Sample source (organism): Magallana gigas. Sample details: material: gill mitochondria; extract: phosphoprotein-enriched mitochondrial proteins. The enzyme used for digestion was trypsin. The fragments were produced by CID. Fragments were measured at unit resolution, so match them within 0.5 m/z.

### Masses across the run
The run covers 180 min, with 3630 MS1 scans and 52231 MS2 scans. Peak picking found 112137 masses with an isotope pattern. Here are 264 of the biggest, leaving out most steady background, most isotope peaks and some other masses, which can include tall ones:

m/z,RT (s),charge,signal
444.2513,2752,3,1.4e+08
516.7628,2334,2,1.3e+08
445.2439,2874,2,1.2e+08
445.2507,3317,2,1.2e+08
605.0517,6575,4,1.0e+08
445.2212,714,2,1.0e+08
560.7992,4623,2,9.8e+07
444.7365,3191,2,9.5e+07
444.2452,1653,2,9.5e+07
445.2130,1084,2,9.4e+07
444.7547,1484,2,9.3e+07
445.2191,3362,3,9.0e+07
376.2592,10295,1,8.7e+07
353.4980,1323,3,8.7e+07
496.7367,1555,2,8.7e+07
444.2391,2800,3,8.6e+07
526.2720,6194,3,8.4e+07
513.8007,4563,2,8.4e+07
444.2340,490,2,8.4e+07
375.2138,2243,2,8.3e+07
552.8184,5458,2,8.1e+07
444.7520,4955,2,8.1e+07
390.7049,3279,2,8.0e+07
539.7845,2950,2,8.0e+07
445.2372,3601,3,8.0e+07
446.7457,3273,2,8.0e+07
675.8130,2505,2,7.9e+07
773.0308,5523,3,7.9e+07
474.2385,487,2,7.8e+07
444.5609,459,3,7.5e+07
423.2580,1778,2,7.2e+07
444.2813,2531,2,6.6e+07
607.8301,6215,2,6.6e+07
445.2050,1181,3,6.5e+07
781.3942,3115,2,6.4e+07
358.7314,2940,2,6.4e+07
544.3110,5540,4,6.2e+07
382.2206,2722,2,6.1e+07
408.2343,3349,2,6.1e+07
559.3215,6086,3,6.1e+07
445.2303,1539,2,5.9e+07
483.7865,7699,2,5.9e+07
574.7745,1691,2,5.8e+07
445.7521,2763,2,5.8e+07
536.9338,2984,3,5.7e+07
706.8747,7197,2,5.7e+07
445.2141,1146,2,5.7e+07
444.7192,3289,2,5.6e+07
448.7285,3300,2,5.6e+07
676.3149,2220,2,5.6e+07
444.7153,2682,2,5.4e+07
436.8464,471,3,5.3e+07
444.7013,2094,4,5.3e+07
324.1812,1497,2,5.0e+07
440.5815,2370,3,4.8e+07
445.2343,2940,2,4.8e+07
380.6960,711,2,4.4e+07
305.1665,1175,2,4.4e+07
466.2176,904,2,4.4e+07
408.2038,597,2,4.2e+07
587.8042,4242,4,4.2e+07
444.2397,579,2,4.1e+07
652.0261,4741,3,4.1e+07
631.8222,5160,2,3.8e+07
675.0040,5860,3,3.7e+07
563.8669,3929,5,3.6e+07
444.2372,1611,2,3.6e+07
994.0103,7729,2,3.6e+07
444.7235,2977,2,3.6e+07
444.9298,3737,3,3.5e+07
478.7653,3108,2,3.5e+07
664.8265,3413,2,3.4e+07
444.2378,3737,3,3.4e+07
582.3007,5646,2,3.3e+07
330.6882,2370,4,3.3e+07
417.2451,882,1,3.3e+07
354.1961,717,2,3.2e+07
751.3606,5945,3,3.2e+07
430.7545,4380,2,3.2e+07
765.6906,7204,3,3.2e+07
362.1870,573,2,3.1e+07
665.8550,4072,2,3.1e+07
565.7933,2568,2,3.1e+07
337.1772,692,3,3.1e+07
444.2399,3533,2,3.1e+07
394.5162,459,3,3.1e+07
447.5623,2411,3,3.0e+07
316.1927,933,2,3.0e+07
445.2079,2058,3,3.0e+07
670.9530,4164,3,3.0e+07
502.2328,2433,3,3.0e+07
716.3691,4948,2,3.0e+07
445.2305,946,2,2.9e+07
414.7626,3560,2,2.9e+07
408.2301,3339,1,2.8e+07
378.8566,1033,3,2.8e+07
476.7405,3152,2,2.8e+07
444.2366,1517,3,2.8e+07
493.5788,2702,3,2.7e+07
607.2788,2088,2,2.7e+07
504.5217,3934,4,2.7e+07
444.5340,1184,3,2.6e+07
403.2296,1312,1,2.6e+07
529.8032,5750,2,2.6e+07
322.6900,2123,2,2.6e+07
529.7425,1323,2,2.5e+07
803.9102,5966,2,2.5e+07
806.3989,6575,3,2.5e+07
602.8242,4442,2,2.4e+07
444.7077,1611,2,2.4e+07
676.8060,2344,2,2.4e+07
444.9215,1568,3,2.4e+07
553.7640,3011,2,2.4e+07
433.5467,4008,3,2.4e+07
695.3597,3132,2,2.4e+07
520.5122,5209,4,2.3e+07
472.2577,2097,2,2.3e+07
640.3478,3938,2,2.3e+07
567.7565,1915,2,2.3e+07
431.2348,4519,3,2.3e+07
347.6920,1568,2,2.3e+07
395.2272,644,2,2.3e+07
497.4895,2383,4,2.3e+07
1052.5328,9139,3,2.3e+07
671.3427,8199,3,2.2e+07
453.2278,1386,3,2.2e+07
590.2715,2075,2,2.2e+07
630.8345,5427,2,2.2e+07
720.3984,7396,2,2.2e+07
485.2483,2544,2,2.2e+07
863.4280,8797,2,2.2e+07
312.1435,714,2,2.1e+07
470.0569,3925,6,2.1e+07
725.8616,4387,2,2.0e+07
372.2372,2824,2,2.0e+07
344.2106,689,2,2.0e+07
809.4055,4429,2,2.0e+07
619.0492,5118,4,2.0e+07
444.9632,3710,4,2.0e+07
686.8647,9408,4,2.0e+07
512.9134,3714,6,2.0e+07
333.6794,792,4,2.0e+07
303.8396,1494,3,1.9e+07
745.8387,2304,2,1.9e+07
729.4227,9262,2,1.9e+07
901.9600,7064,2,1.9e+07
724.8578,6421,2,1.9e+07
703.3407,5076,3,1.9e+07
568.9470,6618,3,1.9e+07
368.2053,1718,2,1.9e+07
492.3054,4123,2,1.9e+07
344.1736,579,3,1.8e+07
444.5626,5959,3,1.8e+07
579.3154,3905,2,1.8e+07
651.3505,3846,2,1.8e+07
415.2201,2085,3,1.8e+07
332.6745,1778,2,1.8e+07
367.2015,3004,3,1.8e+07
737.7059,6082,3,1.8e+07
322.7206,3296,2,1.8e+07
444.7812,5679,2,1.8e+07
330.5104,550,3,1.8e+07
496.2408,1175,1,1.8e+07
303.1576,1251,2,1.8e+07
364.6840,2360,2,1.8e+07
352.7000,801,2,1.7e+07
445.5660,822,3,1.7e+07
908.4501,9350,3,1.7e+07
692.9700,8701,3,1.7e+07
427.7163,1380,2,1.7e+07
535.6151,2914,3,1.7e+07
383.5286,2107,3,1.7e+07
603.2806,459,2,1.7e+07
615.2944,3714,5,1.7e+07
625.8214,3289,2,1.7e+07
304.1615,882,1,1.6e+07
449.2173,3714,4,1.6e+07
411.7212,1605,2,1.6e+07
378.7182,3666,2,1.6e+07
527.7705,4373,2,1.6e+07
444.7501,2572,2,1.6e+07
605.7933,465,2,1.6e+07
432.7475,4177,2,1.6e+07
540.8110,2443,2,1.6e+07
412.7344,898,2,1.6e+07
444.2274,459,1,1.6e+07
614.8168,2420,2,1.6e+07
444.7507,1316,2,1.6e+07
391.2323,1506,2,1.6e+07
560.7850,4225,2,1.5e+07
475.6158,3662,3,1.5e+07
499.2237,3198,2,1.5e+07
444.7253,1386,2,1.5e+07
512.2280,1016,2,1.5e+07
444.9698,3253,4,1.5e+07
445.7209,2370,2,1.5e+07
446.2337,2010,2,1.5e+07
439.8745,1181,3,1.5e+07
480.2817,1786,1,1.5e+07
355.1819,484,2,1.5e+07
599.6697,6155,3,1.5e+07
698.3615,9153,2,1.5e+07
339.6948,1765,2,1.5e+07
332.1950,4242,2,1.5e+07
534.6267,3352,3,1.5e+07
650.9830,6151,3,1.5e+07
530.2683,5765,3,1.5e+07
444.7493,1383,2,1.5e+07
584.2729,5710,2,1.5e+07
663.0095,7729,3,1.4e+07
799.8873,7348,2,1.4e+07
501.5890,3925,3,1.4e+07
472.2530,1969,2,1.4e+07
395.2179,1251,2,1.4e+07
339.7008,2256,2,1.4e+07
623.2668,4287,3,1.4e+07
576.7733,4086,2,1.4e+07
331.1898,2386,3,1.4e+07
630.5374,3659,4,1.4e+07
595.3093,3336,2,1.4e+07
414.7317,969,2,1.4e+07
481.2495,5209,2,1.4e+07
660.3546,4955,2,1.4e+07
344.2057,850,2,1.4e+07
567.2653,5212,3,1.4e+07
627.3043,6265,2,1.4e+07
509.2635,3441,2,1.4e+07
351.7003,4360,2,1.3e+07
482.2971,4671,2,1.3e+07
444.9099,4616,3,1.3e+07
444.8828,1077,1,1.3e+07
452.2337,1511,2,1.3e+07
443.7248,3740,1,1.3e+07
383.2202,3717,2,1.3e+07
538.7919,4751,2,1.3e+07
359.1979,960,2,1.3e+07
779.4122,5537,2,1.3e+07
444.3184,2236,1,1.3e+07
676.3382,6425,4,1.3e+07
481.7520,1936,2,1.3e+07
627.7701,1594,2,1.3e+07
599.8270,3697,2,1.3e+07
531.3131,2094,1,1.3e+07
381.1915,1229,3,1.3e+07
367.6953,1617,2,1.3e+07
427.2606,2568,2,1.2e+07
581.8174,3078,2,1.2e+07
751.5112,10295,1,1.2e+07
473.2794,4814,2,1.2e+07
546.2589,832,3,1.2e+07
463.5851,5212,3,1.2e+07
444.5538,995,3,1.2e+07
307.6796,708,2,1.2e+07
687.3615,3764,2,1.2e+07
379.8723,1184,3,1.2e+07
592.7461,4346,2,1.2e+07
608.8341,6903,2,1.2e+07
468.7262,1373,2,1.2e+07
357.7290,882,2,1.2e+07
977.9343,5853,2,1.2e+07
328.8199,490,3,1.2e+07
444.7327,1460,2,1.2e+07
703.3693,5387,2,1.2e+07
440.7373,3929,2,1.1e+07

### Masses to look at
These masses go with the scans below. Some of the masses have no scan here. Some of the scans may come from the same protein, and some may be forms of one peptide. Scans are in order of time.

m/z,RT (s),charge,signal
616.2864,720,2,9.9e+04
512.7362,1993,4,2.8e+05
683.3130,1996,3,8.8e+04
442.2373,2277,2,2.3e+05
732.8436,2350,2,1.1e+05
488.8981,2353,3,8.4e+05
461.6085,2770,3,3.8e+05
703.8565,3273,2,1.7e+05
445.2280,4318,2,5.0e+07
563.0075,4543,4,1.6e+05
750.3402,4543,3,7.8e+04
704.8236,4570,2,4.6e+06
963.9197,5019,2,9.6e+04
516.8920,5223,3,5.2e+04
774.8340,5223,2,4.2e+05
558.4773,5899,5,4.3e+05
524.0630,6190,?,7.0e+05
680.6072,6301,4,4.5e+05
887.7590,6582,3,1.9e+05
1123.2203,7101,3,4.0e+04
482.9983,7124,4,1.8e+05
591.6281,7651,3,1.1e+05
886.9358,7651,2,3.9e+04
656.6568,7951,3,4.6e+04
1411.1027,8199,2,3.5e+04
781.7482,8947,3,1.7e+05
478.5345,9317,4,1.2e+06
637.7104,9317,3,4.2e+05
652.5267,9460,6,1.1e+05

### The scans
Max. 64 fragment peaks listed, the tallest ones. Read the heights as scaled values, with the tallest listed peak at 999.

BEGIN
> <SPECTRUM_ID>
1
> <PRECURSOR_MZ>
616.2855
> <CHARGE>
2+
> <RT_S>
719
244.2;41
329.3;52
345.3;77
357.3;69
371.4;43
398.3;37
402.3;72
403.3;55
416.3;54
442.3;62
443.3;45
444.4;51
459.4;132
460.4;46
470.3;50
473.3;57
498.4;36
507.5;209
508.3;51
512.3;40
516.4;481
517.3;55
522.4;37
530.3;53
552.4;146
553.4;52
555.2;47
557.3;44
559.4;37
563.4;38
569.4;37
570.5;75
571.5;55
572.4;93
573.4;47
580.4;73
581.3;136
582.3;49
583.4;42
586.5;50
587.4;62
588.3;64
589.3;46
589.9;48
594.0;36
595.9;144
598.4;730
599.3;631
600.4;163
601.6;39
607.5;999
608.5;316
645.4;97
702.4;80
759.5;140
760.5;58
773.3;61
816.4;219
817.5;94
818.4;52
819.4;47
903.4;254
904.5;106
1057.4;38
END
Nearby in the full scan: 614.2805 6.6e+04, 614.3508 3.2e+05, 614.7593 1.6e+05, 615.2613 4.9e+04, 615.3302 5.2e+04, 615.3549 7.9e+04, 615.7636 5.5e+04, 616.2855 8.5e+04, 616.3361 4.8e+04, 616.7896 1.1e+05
Sequence: AEQSGGGGEGGGLR (confidence 99%)
Source protein: Small VCP/p97-interacting protein (A0A8W8J7J9, Magallana gigas)
Identified fragments: 345.3 is y3 | 402.3 is y4 | 459.4 is y5 | 588.3 is y6 | 645.4 is y7 | 702.4 is y8 | 759.5 is y9 | 816.4 is y10 | 903.4 is y11 | 516.4 is y12++ | 329.3 is b3 | 416.3 is b4 | 473.3 is b5 | 530.3 is b6 | 587.4 is b7 | 773.3 is b9 | 1057.4 is b13 | 442.3 is y5-NH3 | 507.5 is y12-H2O++ | 398.3 is b4-H2O | 512.3 is b6-H2O | 569.4 is b7-H2O | 607.5 is prec-H2O++ | 460.4 is y5 isotope | 760.5 is y9 isotope | 817.5 is y10 isotope | 904.5 is y11 isotope

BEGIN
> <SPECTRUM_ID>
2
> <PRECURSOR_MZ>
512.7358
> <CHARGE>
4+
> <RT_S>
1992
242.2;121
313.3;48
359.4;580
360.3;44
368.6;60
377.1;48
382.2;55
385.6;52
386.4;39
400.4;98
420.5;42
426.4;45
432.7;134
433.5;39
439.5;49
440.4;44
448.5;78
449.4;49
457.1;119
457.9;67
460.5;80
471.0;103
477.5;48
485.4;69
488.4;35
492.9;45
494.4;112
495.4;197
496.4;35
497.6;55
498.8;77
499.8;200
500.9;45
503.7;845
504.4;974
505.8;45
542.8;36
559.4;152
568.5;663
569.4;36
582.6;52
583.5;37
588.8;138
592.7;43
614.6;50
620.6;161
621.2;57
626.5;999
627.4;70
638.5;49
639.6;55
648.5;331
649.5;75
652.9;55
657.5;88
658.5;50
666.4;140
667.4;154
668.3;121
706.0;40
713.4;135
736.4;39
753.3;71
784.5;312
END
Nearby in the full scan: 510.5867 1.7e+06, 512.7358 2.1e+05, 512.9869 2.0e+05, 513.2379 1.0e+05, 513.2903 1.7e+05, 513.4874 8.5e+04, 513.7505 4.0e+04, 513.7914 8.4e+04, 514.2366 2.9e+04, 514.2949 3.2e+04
Sequence: GNLHTDDC[+57.0215]ESSDTKEIVK (confidence 99%)
Source protein: Plasminogen (CGI_10002385, K1Q0M9, Magallana gigas)
Identified fragments: 359.4 is y3 | 488.4 is y4 | 460.5 is y8++ | 503.7 is y9++ | 568.5 is y10++ | 648.5 is y11++ | 432.7 is y11+++ | 471.0 is y12+++ | 588.8 is y15+++ | 626.5 is y16+++ | 753.3 is b7 | 457.1 is b8++ | 666.4 is b12++ | 559.4 is y10-H2O++ | 657.5 is b12-H2O++ | 360.3 is y3 isotope

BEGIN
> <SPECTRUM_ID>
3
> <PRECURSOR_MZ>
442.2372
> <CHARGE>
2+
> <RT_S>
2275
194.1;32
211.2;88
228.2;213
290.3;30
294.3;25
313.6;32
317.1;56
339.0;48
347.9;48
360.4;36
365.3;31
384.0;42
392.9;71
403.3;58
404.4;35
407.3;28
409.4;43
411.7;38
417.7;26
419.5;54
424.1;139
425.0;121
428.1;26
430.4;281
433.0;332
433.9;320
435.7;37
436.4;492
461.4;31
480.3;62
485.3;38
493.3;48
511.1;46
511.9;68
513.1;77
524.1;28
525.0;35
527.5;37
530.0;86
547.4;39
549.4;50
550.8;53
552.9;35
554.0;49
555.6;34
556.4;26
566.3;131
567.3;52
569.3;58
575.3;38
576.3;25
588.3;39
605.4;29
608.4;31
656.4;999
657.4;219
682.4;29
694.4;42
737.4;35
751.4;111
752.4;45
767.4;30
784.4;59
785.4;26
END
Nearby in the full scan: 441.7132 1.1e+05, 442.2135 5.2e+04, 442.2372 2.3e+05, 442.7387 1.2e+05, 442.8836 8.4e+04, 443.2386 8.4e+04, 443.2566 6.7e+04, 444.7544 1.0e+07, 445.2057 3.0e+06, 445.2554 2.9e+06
Sequence: VQYQAFK (confidence 98%)
Source protein: Lysosome-associated membrane glycoprotein 5 (A0A8W8IS84, Magallana gigas)
Identified fragments: 294.3 is y2 | 365.3 is y3 | 493.3 is y4 | 656.4 is y5 | 784.4 is y6 | 228.2 is b2 | 737.4 is b6 | 767.4 is y6-NH3 | 211.2 is b2-NH3 | 433.0 is prec-H2O++ | 657.4 is y5 isotope | 785.4 is y6 isotope

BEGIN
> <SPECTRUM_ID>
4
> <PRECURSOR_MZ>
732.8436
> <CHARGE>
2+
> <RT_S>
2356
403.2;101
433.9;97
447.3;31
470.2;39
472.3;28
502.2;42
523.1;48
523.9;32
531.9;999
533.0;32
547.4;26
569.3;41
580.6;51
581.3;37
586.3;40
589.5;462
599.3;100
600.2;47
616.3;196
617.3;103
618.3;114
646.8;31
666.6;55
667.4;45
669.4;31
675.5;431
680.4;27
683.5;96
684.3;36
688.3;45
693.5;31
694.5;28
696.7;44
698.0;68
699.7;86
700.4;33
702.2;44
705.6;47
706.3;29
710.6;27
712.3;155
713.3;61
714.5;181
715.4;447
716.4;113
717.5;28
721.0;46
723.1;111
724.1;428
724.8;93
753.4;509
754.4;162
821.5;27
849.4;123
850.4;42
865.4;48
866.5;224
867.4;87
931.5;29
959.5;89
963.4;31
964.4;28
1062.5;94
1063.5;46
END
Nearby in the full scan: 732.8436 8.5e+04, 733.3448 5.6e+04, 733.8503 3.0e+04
Sequence: DGDDPVIHNVNNR (confidence 99%)
Source protein: procollagen-proline 4-dioxygenase (A0A8W8IJV7, Magallana gigas)
Identified fragments: 403.2 is y3 | 502.2 is y4 | 616.3 is y5 | 753.4 is y6 | 866.5 is y7 | 433.9 is y7++ | 589.5 is y10++ | 675.5 is y12++ | 599.3 is b6 | 712.3 is b7 | 963.4 is b9 | 581.3 is b6-H2O | 472.3 is a5 | 531.9 is y9++ or b10++ | 849.4 is b8 or y7-NH3 | 1062.5 is b10 or y9 | 724.1 is prec-H2O++ | 724.8 is prec-NH3++ | 600.2 is b6 isotope | 617.3 is y5 isotope | 713.3 is b7 isotope | 754.4 is y6 isotope | 867.4 is y7 isotope

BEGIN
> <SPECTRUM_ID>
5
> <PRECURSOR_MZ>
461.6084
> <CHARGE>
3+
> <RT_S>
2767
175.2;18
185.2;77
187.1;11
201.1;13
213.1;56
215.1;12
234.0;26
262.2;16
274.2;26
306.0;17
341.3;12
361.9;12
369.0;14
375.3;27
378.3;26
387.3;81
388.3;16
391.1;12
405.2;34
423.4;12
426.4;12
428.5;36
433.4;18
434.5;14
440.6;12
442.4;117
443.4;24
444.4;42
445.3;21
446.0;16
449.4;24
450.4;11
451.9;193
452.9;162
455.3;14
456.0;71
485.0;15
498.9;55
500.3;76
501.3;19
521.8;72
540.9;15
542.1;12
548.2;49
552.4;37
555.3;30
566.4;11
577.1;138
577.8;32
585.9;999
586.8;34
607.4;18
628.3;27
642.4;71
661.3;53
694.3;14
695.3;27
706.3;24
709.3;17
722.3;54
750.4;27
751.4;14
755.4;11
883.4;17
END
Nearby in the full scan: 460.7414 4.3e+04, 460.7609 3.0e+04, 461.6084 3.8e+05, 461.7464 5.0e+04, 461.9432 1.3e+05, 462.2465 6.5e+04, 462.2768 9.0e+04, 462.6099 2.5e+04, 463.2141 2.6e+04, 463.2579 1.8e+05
Sequence: GQQLLQSQLLVR (confidence 90%)
Source protein: Hemicentin-1 (A0A8W8NFL9, Magallana gigas)
Identified fragments: 274.2 is y2 | 387.3 is y3 | 500.3 is y4 | 628.3 is y5 | 378.3 is b7++ | 442.4 is b8++ | 498.9 is b9++ | 555.3 is b10++ | 388.3 is y3 isotope | 501.3 is y4 isotope

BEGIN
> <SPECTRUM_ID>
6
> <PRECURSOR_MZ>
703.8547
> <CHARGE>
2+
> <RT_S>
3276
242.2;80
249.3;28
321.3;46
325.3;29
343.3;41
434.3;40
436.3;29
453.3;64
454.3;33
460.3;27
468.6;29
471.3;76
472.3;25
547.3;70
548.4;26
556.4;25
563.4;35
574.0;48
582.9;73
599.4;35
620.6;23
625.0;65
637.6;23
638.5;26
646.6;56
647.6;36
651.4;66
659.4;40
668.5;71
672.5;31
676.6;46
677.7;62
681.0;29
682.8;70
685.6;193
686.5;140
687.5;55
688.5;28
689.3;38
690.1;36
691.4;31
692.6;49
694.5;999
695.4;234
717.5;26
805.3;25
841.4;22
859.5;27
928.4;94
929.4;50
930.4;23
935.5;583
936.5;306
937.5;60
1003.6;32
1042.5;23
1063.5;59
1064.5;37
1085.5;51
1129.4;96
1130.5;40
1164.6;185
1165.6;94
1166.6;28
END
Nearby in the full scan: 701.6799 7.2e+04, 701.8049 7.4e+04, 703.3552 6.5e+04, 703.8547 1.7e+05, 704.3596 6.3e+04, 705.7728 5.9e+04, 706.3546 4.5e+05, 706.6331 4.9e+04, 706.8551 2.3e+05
Sequence: no confident match

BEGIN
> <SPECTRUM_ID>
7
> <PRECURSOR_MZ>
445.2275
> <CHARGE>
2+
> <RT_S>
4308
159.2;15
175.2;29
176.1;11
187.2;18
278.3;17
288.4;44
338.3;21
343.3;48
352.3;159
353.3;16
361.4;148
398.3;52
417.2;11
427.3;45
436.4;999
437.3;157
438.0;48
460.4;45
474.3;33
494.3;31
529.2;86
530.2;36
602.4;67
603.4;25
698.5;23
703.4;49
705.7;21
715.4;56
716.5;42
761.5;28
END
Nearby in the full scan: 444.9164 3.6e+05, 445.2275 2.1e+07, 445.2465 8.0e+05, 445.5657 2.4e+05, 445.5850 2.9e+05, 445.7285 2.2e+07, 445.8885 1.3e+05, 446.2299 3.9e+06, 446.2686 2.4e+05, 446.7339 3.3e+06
Sequence: DATQLWR (confidence 90%)
Source protein: Protein disulfide-isomerase (CGI_10019057, K1QCC9, Magallana gigas)
Identified fragments: 175.2 is y1 | 361.4 is y2 | 474.3 is y3 | 602.4 is y4 | 703.4 is y5 | 352.3 is y5++ | 187.2 is b2 | 529.2 is b5 | 715.4 is b6 | 398.3 is b4-H2O | 698.5 is b6-NH3 | 436.4 is prec-H2O++ | 530.2 is b5 isotope | 603.4 is y4 isotope

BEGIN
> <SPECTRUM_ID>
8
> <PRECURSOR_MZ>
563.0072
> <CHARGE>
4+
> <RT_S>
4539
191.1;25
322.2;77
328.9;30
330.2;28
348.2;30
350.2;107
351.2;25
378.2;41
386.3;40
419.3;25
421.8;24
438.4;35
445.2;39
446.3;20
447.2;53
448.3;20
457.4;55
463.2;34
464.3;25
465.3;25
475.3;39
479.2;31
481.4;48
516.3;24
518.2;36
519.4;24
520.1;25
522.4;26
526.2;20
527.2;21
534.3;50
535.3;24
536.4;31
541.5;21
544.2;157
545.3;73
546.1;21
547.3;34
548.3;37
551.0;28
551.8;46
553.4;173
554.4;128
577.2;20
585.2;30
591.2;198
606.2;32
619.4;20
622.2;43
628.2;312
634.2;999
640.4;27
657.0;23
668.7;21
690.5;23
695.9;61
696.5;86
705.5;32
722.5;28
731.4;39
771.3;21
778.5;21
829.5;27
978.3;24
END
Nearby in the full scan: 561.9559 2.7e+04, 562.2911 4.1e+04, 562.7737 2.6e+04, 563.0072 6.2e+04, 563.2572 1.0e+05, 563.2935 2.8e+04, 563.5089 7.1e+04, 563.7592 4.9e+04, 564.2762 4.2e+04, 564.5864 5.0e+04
Sequence: YWELTDEGKDVAAN[+0.9840]GSHEAR (confidence 85%)
Source protein: phenylalanine--tRNA ligase (CGI_10005385, K1PWP4, Magallana gigas)
Identified fragments: 771.3 is y7 | 628.2 is y12++ | 829.5 is y16++ | 553.4 is y16+++ | 591.2 is y17+++ | 634.2 is y18+++ | 350.2 is b2 | 479.2 is b3 | 322.2 is a2 | 351.2 is b2 isotope

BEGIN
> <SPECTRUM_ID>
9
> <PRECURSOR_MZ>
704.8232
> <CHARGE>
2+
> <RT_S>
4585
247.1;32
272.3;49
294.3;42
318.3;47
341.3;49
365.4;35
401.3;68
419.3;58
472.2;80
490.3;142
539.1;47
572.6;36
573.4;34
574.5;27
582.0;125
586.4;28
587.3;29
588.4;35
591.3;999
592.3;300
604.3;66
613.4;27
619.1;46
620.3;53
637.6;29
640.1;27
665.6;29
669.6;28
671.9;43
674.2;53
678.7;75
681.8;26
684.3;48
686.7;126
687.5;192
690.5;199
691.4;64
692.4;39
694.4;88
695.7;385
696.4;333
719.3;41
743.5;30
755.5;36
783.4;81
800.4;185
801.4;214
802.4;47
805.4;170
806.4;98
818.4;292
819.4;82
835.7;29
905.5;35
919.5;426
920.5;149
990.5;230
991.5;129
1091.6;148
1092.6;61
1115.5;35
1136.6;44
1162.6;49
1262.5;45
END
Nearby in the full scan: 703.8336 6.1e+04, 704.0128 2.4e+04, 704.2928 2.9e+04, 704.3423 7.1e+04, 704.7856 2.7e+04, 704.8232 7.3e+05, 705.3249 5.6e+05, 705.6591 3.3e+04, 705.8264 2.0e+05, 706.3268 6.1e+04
Sequence: MDATANDVPEAFK (confidence 99%)
Source protein: Protein disulfide-isomerase (CGI_10019057, K1QCC9, Magallana gigas)
Identified fragments: 294.3 is y2 | 591.3 is y5 | 690.5 is y6 | 805.4 is y7 | 919.5 is y8 | 990.5 is y9 | 1091.6 is y10 | 1162.6 is y11 | 582.0 is y11++ | 247.1 is b2 | 318.3 is b3 | 419.3 is b4 | 490.3 is b5 | 604.3 is b6 | 719.3 is b7 | 818.4 is b8 | 1115.5 is b11 | 1262.5 is b12 | 401.3 is b4-H2O | 472.2 is b5-H2O | 586.4 is b6-H2O | 587.3 is b6-NH3 | 800.4 is b8-H2O | 801.4 is b8-NH3 | 695.7 is prec-H2O++ | 592.3 is y5 isotope | 691.4 is y6 isotope | 802.4 is b8-NH3 isotope | 806.4 is y7 isotope | 819.4 is b8 isotope | 920.5 is y8 isotope | 991.5 is y9 isotope | 1092.6 is y10 isotope

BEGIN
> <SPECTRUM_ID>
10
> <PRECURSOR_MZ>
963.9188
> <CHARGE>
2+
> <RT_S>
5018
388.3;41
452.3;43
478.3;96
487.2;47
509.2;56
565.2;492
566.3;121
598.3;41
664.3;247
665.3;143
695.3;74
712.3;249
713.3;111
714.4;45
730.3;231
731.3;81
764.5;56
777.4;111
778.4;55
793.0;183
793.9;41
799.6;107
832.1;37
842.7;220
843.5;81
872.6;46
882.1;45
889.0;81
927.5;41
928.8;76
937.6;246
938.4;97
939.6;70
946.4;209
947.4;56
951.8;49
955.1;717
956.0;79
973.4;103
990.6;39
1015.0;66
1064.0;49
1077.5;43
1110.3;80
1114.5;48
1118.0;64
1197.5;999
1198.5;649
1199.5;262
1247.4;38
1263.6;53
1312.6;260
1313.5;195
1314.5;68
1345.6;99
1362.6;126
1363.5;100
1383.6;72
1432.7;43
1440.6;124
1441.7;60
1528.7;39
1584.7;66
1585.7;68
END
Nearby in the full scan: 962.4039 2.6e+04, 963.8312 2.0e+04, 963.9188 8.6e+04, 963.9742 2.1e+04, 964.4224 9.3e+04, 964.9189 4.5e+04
Sequence: QDVGSGADPYC[+57.0215]IVSC[+71.0371]ER (confidence 70%)
Source protein: Calpain-5 (CGI_10008828, K1R1C6, Magallana gigas), if the peptide is right
Identified fragments: 478.3 is y3 | 565.2 is y4 | 664.3 is y5 | 777.4 is y6 | 937.6 is y7 | 1197.5 is y9 | 1312.6 is y10 | 1383.6 is y11 | 1440.6 is y12 | 764.5 is y13++ | 1584.7 is y14 | 793.0 is y14++ | 842.7 is y15++ | 487.2 is b5 | 730.3 is b8 | 1263.6 is b12 | 1362.6 is b13 | 598.3 is b7-NH3 | 712.3 is b8-H2O | 973.4 is b10-NH3 | 1345.6 is b13-NH3 | 1432.7 is b14-NH3 | 955.1 is prec-H2O++ | 566.3 is y4 isotope | 731.3 is b8 isotope | 778.4 is y6 isotope | 938.4 is y7 isotope | 1198.5 is y9 isotope | 1313.5 is y10 isotope | 1363.5 is b13 isotope | 1441.7 is y12 isotope | 1585.7 is y14 isotope

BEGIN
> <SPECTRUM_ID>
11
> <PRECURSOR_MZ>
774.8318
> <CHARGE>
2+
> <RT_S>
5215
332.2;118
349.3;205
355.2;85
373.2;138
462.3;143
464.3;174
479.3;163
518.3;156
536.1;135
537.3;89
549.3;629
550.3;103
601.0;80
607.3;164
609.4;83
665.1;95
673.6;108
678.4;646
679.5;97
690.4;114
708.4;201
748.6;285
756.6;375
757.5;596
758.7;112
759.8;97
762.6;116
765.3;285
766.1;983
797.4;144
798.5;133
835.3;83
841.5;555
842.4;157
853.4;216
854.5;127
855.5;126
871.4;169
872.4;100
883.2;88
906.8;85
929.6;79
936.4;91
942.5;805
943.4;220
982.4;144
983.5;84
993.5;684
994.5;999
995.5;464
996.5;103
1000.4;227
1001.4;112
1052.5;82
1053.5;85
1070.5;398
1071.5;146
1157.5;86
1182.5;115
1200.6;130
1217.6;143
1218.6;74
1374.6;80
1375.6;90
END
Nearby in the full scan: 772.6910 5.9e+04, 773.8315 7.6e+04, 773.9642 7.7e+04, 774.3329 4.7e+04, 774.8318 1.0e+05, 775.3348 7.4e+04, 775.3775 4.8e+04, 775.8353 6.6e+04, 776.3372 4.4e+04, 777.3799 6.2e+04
Sequence: SDEFQTYESLC[+71.0371]R (confidence 90%)
Source protein: procollagen-proline 4-dioxygenase (A0A8W8IJV7, Magallana gigas)
Identified fragments: 349.3 is y2 | 462.3 is y3 | 549.3 is y4 | 678.4 is y5 | 841.5 is y6 | 942.5 is y7 | 1070.5 is y8 | 1217.6 is y9 | 609.4 is y9++ | 479.3 is b4 | 607.3 is b5 | 708.4 is b6 | 871.4 is b7 | 1000.4 is b8 | 1200.6 is b10 | 1374.6 is b11 | 1052.5 is y8-H2O | 1053.5 is y8-NH3 | 690.4 is b6-H2O | 853.4 is b7-H2O | 982.4 is b8-H2O | 1182.5 is b10-H2O | 332.2 is b3 or y2-NH3 | 766.1 is prec-H2O++ | 550.3 is y4 isotope | 679.5 is y5 isotope | 842.4 is y6 isotope | 854.5 is b7-H2O isotope | 872.4 is b7 isotope | 943.4 is y7 isotope | 1001.4 is b8 isotope | 1071.5 is y8 isotope | 1218.6 is y9 isotope

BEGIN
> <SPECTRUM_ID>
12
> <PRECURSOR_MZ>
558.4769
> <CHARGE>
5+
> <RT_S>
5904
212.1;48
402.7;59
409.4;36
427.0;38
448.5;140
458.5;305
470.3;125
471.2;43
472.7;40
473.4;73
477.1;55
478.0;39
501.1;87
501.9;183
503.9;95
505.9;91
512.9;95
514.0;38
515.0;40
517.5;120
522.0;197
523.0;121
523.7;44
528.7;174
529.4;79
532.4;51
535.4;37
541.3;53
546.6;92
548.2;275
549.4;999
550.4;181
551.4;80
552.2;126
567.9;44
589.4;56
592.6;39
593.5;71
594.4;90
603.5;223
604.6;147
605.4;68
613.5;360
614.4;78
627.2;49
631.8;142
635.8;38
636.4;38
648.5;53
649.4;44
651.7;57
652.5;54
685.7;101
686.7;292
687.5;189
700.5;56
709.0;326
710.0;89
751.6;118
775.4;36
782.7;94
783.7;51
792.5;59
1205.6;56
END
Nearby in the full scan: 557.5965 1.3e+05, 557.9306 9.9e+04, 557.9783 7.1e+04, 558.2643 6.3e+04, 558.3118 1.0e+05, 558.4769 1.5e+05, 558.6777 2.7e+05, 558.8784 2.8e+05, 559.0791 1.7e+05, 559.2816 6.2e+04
Sequence: FTLDWDKEVAPNFQSDPESAVHKK (confidence 90%)
Source protein: procollagen-proline 4-dioxygenase (A0A8W8IJV7, Magallana gigas)
Identified fragments: 448.5 is y8++ | 505.9 is y9++ | 549.4 is y10++ | 613.5 is y11++ | 686.7 is y12++ | 458.5 is y12+++ | 792.5 is y14++ | 528.7 is y14+++ | 477.1 is b4 | 567.9 is b9++ | 1205.6 is b10 | 603.5 is b10++ | 709.0 is b12++ | 782.7 is b13++

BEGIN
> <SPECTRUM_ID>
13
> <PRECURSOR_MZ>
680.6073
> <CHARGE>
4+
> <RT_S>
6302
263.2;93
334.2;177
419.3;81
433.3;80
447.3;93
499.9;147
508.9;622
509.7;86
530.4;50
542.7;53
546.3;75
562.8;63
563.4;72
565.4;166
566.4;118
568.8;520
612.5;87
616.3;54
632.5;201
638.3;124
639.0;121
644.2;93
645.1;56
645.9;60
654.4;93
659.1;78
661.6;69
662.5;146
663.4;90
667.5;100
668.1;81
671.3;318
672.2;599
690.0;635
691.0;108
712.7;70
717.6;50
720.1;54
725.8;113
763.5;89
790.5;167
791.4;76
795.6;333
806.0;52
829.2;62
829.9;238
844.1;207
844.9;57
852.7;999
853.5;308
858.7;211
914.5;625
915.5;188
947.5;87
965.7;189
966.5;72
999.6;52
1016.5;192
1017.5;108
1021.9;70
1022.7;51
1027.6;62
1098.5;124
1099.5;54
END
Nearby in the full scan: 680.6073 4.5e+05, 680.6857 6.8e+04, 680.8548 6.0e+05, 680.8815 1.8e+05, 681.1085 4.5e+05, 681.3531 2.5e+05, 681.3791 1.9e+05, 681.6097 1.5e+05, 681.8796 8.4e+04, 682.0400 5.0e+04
Sequence: REPPKVDLSQLDPNNPELMLQASK (confidence 99%)
Source protein: LDLR chaperone MESD (A0A8W8P4T7, Magallana gigas)
Identified fragments: 433.3 is y4 | 546.3 is y5 | 790.5 is y7 | 1016.5 is y9 | 508.9 is y9++ | 671.3 is y12++ | 632.5 is b11++ | 690.0 is b12++ | 795.6 is b14++ | 852.7 is b15++ | 568.8 is b15+++ | 965.7 is b17++ | 644.2 is b17+++ | 1021.9 is b18++ | 725.8 is b19+++ | 858.7 is b23+++ | 999.6 is y9-NH3 | 662.5 is y12-H2O++ | 791.4 is y7 isotope | 1017.5 is y9 isotope

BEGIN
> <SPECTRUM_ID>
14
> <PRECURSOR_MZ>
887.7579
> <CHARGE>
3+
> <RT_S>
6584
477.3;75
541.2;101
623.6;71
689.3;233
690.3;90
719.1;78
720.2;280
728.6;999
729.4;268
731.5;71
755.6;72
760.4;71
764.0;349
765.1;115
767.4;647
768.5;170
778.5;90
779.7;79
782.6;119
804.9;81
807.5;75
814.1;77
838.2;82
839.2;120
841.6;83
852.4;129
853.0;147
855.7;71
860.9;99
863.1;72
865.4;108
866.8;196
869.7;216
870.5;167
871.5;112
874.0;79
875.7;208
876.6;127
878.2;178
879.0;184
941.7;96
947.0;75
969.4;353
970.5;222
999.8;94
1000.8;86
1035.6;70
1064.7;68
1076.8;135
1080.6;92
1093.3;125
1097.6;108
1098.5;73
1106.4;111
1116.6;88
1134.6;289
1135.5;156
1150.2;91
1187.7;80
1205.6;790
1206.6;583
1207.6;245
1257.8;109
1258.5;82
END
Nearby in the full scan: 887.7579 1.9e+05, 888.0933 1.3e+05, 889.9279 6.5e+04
Sequence: FTLDWDKEVAPNFQSDPESAVHK as its M+1 isotope (confidence 95%)
Source protein: procollagen-proline 4-dioxygenase (A0A8W8IJV7, Magallana gigas)
Identified fragments: 541.2 is y5 | 767.4 is y7 | 969.4 is y9 | 1097.6 is y10 | 728.6 is y13++ | 764.0 is y14++ | 878.2 is y16++ | 999.8 is y18++ | 1150.2 is y20++ | 477.3 is b4 | 778.5 is b6 | 1035.6 is b8 | 1134.6 is b9 | 1205.6 is b10 | 782.6 is b13++ | 1257.8 is b22++ | 865.4 is y8-NH3 | 1080.6 is y10-NH3 | 760.4 is b6-H2O | 1116.6 is b9-H2O | 768.5 is y7 isotope | 970.5 is y9 isotope | 1098.5 is y10 isotope | 1135.5 is b9 isotope

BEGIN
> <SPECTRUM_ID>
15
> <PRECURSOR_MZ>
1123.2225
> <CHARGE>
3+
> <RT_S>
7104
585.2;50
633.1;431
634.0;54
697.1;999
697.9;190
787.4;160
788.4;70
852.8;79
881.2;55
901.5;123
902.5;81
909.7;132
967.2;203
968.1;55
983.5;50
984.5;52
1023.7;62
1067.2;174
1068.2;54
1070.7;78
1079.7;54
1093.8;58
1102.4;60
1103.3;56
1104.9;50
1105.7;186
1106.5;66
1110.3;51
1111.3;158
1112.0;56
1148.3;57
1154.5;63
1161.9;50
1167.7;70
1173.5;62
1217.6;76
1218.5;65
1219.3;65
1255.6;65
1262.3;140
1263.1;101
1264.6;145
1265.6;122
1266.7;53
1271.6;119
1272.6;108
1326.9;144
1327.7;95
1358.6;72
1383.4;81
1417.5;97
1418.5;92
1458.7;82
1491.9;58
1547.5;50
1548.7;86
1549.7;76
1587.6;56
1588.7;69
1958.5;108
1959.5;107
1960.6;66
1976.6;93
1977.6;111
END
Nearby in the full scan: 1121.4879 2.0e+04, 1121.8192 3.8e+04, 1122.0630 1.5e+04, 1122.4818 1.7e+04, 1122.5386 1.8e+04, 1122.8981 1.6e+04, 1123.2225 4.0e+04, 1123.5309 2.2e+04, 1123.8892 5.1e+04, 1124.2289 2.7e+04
Sequence: [+42.0106]-ADSASELESDTSSIDGGPTLKPPSPAAVEQLQK (confidence 99%)
Source protein: Coiled-coil domain-containing protein 6 (CGI_10018613, K1QUY9, Magallana gigas)
Identified fragments: 983.5 is y9 | 1070.7 is y10 | 1167.7 is y11 | 1264.6 is y12 | 633.1 is y12++ | 697.1 is y13++ | 852.8 is y16++ | 909.7 is y18++ | 967.2 is y19++ | 1023.7 is y20++ | 1067.2 is y21++ | 1262.3 is y25++ | 1326.9 is y26++ | 1383.4 is y27++ | 1148.3 is b11 | 1547.5 is b31++ | 585.2 is b6-H2O | 1217.6 is b12-H2O | 1417.5 is b14-H2O or b29-H2O++ | 1218.5 is b12-H2O isotope | 1265.6 is y12 isotope

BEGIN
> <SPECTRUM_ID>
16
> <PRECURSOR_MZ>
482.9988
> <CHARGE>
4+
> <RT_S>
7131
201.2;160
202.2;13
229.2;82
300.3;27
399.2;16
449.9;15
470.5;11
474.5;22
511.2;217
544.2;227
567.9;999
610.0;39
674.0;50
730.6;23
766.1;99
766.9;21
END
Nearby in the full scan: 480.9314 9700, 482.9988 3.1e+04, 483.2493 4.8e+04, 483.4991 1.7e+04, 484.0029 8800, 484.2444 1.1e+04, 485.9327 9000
Sequence: DIAVAIQDYIHEEEKR (confidence 90%)
Source protein: procollagen-proline 4-dioxygenase (A0A8W8IJV7, Magallana gigas)
Identified fragments: 610.0 is y9++ | 674.0 is y10++ | 730.6 is y11++ | 766.1 is y12++ | 511.2 is y12+++ | 567.9 is y14+++ | 229.2 is b2 | 300.3 is b3 | 399.2 is b4 | 201.2 is a2 | 544.2 is y13+++ or y4-NH3

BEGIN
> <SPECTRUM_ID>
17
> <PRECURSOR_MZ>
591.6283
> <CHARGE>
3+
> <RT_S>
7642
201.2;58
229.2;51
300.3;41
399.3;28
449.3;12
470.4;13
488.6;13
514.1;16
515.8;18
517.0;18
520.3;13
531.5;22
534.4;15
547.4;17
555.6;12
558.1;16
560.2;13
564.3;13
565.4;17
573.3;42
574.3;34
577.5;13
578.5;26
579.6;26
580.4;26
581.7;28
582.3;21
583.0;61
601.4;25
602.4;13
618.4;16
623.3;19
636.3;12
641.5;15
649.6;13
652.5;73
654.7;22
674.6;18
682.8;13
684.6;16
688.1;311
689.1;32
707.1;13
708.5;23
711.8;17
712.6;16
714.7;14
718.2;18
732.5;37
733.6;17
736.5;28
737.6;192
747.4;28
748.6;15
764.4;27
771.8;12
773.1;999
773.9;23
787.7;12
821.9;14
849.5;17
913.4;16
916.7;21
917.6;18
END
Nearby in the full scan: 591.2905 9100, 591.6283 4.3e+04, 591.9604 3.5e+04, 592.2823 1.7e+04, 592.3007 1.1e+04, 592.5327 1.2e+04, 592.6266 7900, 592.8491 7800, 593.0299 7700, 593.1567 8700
Against scan 16, this peptide measures about 156.10 Da lighter. The peaks in common include scan 16's b2, b3 and b4. Shifted by that mass, divided by the ion's charge: that scan's y11++ to 652.5 (y10++ here), y12++ to 688.1 (y11++ here).
Sequence: DIAVAIQDYIHEEEK (confidence 99%)
Source protein: procollagen-proline 4-dioxygenase (A0A8W8IJV7, Magallana gigas)
Identified fragments: 652.5 is y10++ | 688.1 is y11++ | 737.6 is y12++ | 773.1 is y13++ | 229.2 is b2 | 300.3 is b3 | 399.3 is b4 | 201.2 is a2

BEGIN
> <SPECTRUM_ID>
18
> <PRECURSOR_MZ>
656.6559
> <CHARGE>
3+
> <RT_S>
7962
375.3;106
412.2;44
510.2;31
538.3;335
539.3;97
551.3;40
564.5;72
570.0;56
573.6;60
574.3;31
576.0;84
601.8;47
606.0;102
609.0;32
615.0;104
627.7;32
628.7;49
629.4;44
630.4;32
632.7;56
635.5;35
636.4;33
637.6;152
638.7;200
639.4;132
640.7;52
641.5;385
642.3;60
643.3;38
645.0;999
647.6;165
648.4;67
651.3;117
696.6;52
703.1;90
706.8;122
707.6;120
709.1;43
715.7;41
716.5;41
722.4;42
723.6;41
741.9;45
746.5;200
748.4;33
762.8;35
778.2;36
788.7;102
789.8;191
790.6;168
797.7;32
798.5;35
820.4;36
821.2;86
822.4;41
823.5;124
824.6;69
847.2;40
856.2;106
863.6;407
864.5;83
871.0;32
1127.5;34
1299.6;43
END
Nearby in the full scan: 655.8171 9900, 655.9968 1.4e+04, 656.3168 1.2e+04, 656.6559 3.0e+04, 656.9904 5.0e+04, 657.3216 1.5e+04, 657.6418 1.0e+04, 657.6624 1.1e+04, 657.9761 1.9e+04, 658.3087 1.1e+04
Sequence: ELFSSMAHLETALYAER (confidence 99%)
Source protein: procollagen-proline 4-dioxygenase (A0A8W8IJV7, Magallana gigas)
Identified fragments: 375.3 is y3 | 538.3 is y4 | 651.3 is y5 | 722.4 is y6 | 823.5 is y7 | 601.8 is y10++ | 637.6 is y11++ | 703.1 is y12++ | 746.5 is y13++ | 789.8 is y14++ | 863.6 is y15++ | 576.0 is y15+++ | 573.6 is b10++ | 748.4 is b7-H2O | 615.0 is b11-H2O++ | 788.7 is b14-H2O++ | 539.3 is y4 isotope | 824.6 is y7 isotope

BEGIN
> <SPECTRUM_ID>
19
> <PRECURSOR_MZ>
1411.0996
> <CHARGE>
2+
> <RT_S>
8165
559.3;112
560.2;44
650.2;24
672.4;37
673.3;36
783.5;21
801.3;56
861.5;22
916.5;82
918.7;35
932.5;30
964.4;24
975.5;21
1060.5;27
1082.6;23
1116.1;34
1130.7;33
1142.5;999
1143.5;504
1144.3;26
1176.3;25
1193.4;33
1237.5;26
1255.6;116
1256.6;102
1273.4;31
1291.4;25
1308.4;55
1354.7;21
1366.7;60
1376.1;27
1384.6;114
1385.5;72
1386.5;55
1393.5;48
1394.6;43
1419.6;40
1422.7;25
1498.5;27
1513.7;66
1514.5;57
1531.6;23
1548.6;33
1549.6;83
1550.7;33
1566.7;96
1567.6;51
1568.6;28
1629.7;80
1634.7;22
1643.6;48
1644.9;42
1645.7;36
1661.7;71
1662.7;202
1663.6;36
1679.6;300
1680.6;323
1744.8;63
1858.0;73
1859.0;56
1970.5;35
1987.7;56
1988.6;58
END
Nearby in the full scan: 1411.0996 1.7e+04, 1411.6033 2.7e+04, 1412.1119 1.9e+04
Sequence: LYDQWEENDDEELPEDELPEWK (confidence 99%)
Source protein: LDLR chaperone MESD (A0A8W8P4T7, Magallana gigas)
Identified fragments: 559.3 is y4 | 672.4 is y5 | 801.3 is y6 | 916.5 is y7 | 1142.5 is y9 | 1255.6 is y10 | 1384.6 is y11 | 1513.7 is y12 | 1354.7 is y21++ | 964.4 is b7 | 1193.4 is b9 | 1308.4 is b10 | 1566.7 is b12 | 1679.6 is b13 | 1237.5 is y10-H2O | 1366.7 is y11-H2O | 1060.5 is b8-H2O | 1176.3 is b9-NH3 | 1291.4 is b10-NH3 | 1419.6 is b11-H2O | 1548.6 is b12-H2O | 1549.6 is b12-NH3 | 1661.7 is b13-H2O | 1662.7 is b13-NH3 | 560.2 is y4 isotope | 1143.5 is y9 isotope | 1256.6 is y10 isotope | 1385.5 is y11 isotope | 1514.5 is y12 isotope | 1550.7 is b12-NH3 isotope | 1567.6 is b12 isotope | 1663.6 is b13-NH3 isotope | 1680.6 is b13 isotope

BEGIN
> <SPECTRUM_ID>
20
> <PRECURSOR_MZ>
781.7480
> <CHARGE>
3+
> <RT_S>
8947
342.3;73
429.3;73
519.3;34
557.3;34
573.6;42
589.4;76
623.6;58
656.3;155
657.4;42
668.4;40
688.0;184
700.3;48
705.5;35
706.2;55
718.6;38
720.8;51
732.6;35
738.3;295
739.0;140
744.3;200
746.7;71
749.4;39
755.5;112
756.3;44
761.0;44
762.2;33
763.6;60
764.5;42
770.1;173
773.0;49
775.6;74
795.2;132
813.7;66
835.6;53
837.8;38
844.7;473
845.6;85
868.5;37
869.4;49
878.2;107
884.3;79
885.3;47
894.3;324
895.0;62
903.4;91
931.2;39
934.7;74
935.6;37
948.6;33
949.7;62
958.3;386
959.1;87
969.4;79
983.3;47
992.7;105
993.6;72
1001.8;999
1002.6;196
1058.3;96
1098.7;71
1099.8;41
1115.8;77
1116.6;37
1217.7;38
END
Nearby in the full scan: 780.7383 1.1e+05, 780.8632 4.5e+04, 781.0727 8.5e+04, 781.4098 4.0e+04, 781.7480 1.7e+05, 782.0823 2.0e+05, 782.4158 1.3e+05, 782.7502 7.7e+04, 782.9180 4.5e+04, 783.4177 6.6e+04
Sequence: [+42.0106]-ADLSQVVLTEVDKQGEIDTLK (confidence 99%)
Source protein: phenylalanine--tRNA ligase (CGI_10005385, K1PWP4, Magallana gigas)
Identified fragments: 589.4 is y5 | 718.6 is y6 | 775.6 is y7 | 903.4 is y8 | 623.6 is y11++ | 688.0 is y12++ | 795.2 is y14++ | 844.7 is y15++ | 894.3 is y16++ | 958.3 is y17++ | 1001.8 is y18++ | 1058.3 is y19++ | 1115.8 is y20++ | 744.3 is y20+++ | 342.3 is b3 | 429.3 is b4 | 557.3 is b5 | 656.3 is b6 | 755.5 is b7 | 868.5 is b8 | 969.4 is b9 | 1098.7 is b10 | 878.2 is b16++ | 934.7 is b17++ | 657.4 is b6 isotope | 756.3 is b7 isotope | 1099.8 is b10 isotope

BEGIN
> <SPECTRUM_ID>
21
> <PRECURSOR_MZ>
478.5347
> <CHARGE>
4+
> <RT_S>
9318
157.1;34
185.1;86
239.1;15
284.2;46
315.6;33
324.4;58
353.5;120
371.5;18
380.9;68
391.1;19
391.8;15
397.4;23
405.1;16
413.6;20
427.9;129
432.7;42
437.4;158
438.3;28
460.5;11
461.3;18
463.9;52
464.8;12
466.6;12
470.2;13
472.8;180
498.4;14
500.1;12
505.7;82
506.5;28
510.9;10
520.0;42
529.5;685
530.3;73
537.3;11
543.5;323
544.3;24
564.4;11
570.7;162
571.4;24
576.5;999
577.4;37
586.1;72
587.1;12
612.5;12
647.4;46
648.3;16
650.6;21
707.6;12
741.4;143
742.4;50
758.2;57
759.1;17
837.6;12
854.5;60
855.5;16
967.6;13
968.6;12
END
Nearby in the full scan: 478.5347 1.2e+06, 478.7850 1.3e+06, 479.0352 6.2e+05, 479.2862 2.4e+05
Sequence: ALVLTNELLALLPHHTR (confidence 99%)
Source protein: procollagen-proline 4-dioxygenase (A0A8W8IJV7, Magallana gigas)
Identified fragments: 647.4 is y5 | 324.4 is y5++ | 380.9 is y6++ | 437.4 is y7++ | 472.8 is y8++ | 529.5 is y9++ | 353.5 is y9+++ | 586.1 is y10++ | 650.6 is y11++ | 758.2 is y13++ | 505.7 is y13+++ | 543.5 is y14+++ | 185.1 is b2 | 284.2 is b3 | 741.4 is b7 | 854.5 is b8 | 427.9 is b8++ | 967.6 is b9 | 520.0 is b10++ | 576.5 is b11++ | 463.9 is y8-H2O++ | 570.7 is y15-H2O+++ or y15-NH3+++ | 648.3 is y5 isotope | 855.5 is b8 isotope

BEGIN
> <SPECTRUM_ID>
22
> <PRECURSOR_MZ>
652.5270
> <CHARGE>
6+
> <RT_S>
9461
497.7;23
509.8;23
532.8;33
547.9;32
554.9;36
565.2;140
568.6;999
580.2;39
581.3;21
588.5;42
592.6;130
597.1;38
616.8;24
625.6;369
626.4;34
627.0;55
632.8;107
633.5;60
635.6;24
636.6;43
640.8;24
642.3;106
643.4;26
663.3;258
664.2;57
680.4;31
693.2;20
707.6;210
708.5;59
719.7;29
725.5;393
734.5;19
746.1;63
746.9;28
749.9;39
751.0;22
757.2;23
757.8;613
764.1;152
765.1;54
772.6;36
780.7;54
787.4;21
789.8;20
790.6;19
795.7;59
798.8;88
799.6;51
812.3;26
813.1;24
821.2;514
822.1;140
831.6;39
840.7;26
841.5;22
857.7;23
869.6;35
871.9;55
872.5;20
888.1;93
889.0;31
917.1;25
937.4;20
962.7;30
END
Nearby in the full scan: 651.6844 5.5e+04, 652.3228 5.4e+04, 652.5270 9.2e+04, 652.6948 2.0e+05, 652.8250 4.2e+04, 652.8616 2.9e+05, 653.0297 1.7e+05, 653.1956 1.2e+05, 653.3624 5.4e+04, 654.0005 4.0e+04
Sequence: LLLKPAKEEEVYLNPWIVIYHDVVSDKEIDTIK (confidence 90%)
Source protein: procollagen-proline 4-dioxygenase (A0A8W8IJV7, Magallana gigas)
Identified fragments: 888.1 is y15++ | 625.6 is y16+++ | 663.3 is y17+++ | 725.5 is y18+++ | 757.8 is y19+++ | 707.6 is b12++ | 764.1 is b13++ | 821.2 is b14++ | 642.3 is b16+++

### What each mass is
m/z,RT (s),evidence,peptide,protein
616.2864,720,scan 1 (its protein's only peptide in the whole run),AEQSGGGGEGGGLR,Small VCP/p97-interacting protein (A0A8W8J7J9) (rests on one peptide)
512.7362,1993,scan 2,GNLHTDDC[+57.0215]ESSDTKEIVK,Plasminogen (K1Q0M9)
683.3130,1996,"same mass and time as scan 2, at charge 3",GNLHTDDC[+57.0215]ESSDTKEIVK,Plasminogen (K1Q0M9)
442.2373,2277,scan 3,VQYQAFK,Lysosome-associated membrane glycoprotein 5 (A0A8W8IS84)
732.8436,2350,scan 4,DGDDPVIHNVNNR,procollagen-proline 4-dioxygenase (A0A8W8IJV7)
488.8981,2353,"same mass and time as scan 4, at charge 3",DGDDPVIHNVNNR,procollagen-proline 4-dioxygenase (A0A8W8IJV7)
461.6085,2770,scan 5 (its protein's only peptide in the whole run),GQQLLQSQLLVR,Hemicentin-1 (A0A8W8NFL9) (rests on one peptide)
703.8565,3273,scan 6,unassigned,-
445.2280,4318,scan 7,DATQLWR,Protein disulfide-isomerase (K1QCC9)
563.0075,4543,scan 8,YWELTDEGKDVAAN[+0.9840]GSHEAR,phenylalanine--tRNA ligase (K1PWP4)
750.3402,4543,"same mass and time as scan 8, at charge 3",YWELTDEGKDVAAN[+0.9840]GSHEAR,phenylalanine--tRNA ligase (K1PWP4)
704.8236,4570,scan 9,MDATANDVPEAFK,Protein disulfide-isomerase (K1QCC9)
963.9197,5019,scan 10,QDVGSGADPYC[+57.0215]IVSC[+71.0371]ER (uncertain),"Calpain-5 (K1R1C6), if the peptide is right"
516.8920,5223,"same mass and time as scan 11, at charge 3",SDEFQTYESLC[+71.0371]R,procollagen-proline 4-dioxygenase (A0A8W8IJV7)
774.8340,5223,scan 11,SDEFQTYESLC[+71.0371]R,procollagen-proline 4-dioxygenase (A0A8W8IJV7)
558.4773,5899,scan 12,FTLDWDKEVAPNFQSDPESAVHKK,procollagen-proline 4-dioxygenase (A0A8W8IJV7)
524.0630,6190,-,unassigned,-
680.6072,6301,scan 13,REPPKVDLSQLDPNNPELMLQASK,LDLR chaperone MESD (A0A8W8P4T7)
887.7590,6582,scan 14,FTLDWDKEVAPNFQSDPESAVHK as its M+1 isotope,procollagen-proline 4-dioxygenase (A0A8W8IJV7)
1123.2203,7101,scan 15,[+42.0106]-ADSASELESDTSSIDGGPTLKPPSPAAVEQLQK,Coiled-coil domain-containing protein 6 (K1QUY9)
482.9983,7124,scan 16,DIAVAIQDYIHEEEKR,procollagen-proline 4-dioxygenase (A0A8W8IJV7)
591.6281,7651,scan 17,DIAVAIQDYIHEEEK,procollagen-proline 4-dioxygenase (A0A8W8IJV7)
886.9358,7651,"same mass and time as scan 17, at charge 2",DIAVAIQDYIHEEEK,procollagen-proline 4-dioxygenase (A0A8W8IJV7)
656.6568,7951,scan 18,ELFSSMAHLETALYAER,procollagen-proline 4-dioxygenase (A0A8W8IJV7)
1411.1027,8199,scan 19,LYDQWEENDDEELPEDELPEWK,LDLR chaperone MESD (A0A8W8P4T7)
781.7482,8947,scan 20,[+42.0106]-ADLSQVVLTEVDKQGEIDTLK,phenylalanine--tRNA ligase (K1PWP4)
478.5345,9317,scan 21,ALVLTNELLALLPHHTR,procollagen-proline 4-dioxygenase (A0A8W8IJV7)
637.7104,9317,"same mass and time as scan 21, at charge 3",ALVLTNELLALLPHHTR,procollagen-proline 4-dioxygenase (A0A8W8IJV7)
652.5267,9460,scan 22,LLLKPAKEEEVYLNPWIVIYHDVVSDKEIDTIK,procollagen-proline 4-dioxygenase (A0A8W8IJV7)

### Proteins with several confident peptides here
- Scans 4, 11, 12, 14, 16, 17, 18, 21 and 22: 9 peptides of procollagen-proline 4-dioxygenase (A0A8W8IJV7, Magallana gigas). These scans cover residues 20-52, 91-114, 224-240, 289-300, 325-357 and 392-404 of its 538 residues.
- Scans 7 and 9: 2 peptides of Protein disulfide-isomerase (CGI_10019057, K1QCC9, Magallana gigas). These scans cover residues 407-413 and 562-574 of its 622 residues.
- Scans 8 and 20: 2 peptides of phenylalanine--tRNA ligase (CGI_10005385, K1PWP4, Magallana gigas). These scans cover residues 2-22 and 57-76 of its 495 residues.
- Scans 13 and 19: 2 peptides of LDLR chaperone MESD (A0A8W8P4T7, Magallana gigas). These scans cover residues 46-91 of its 224 residues.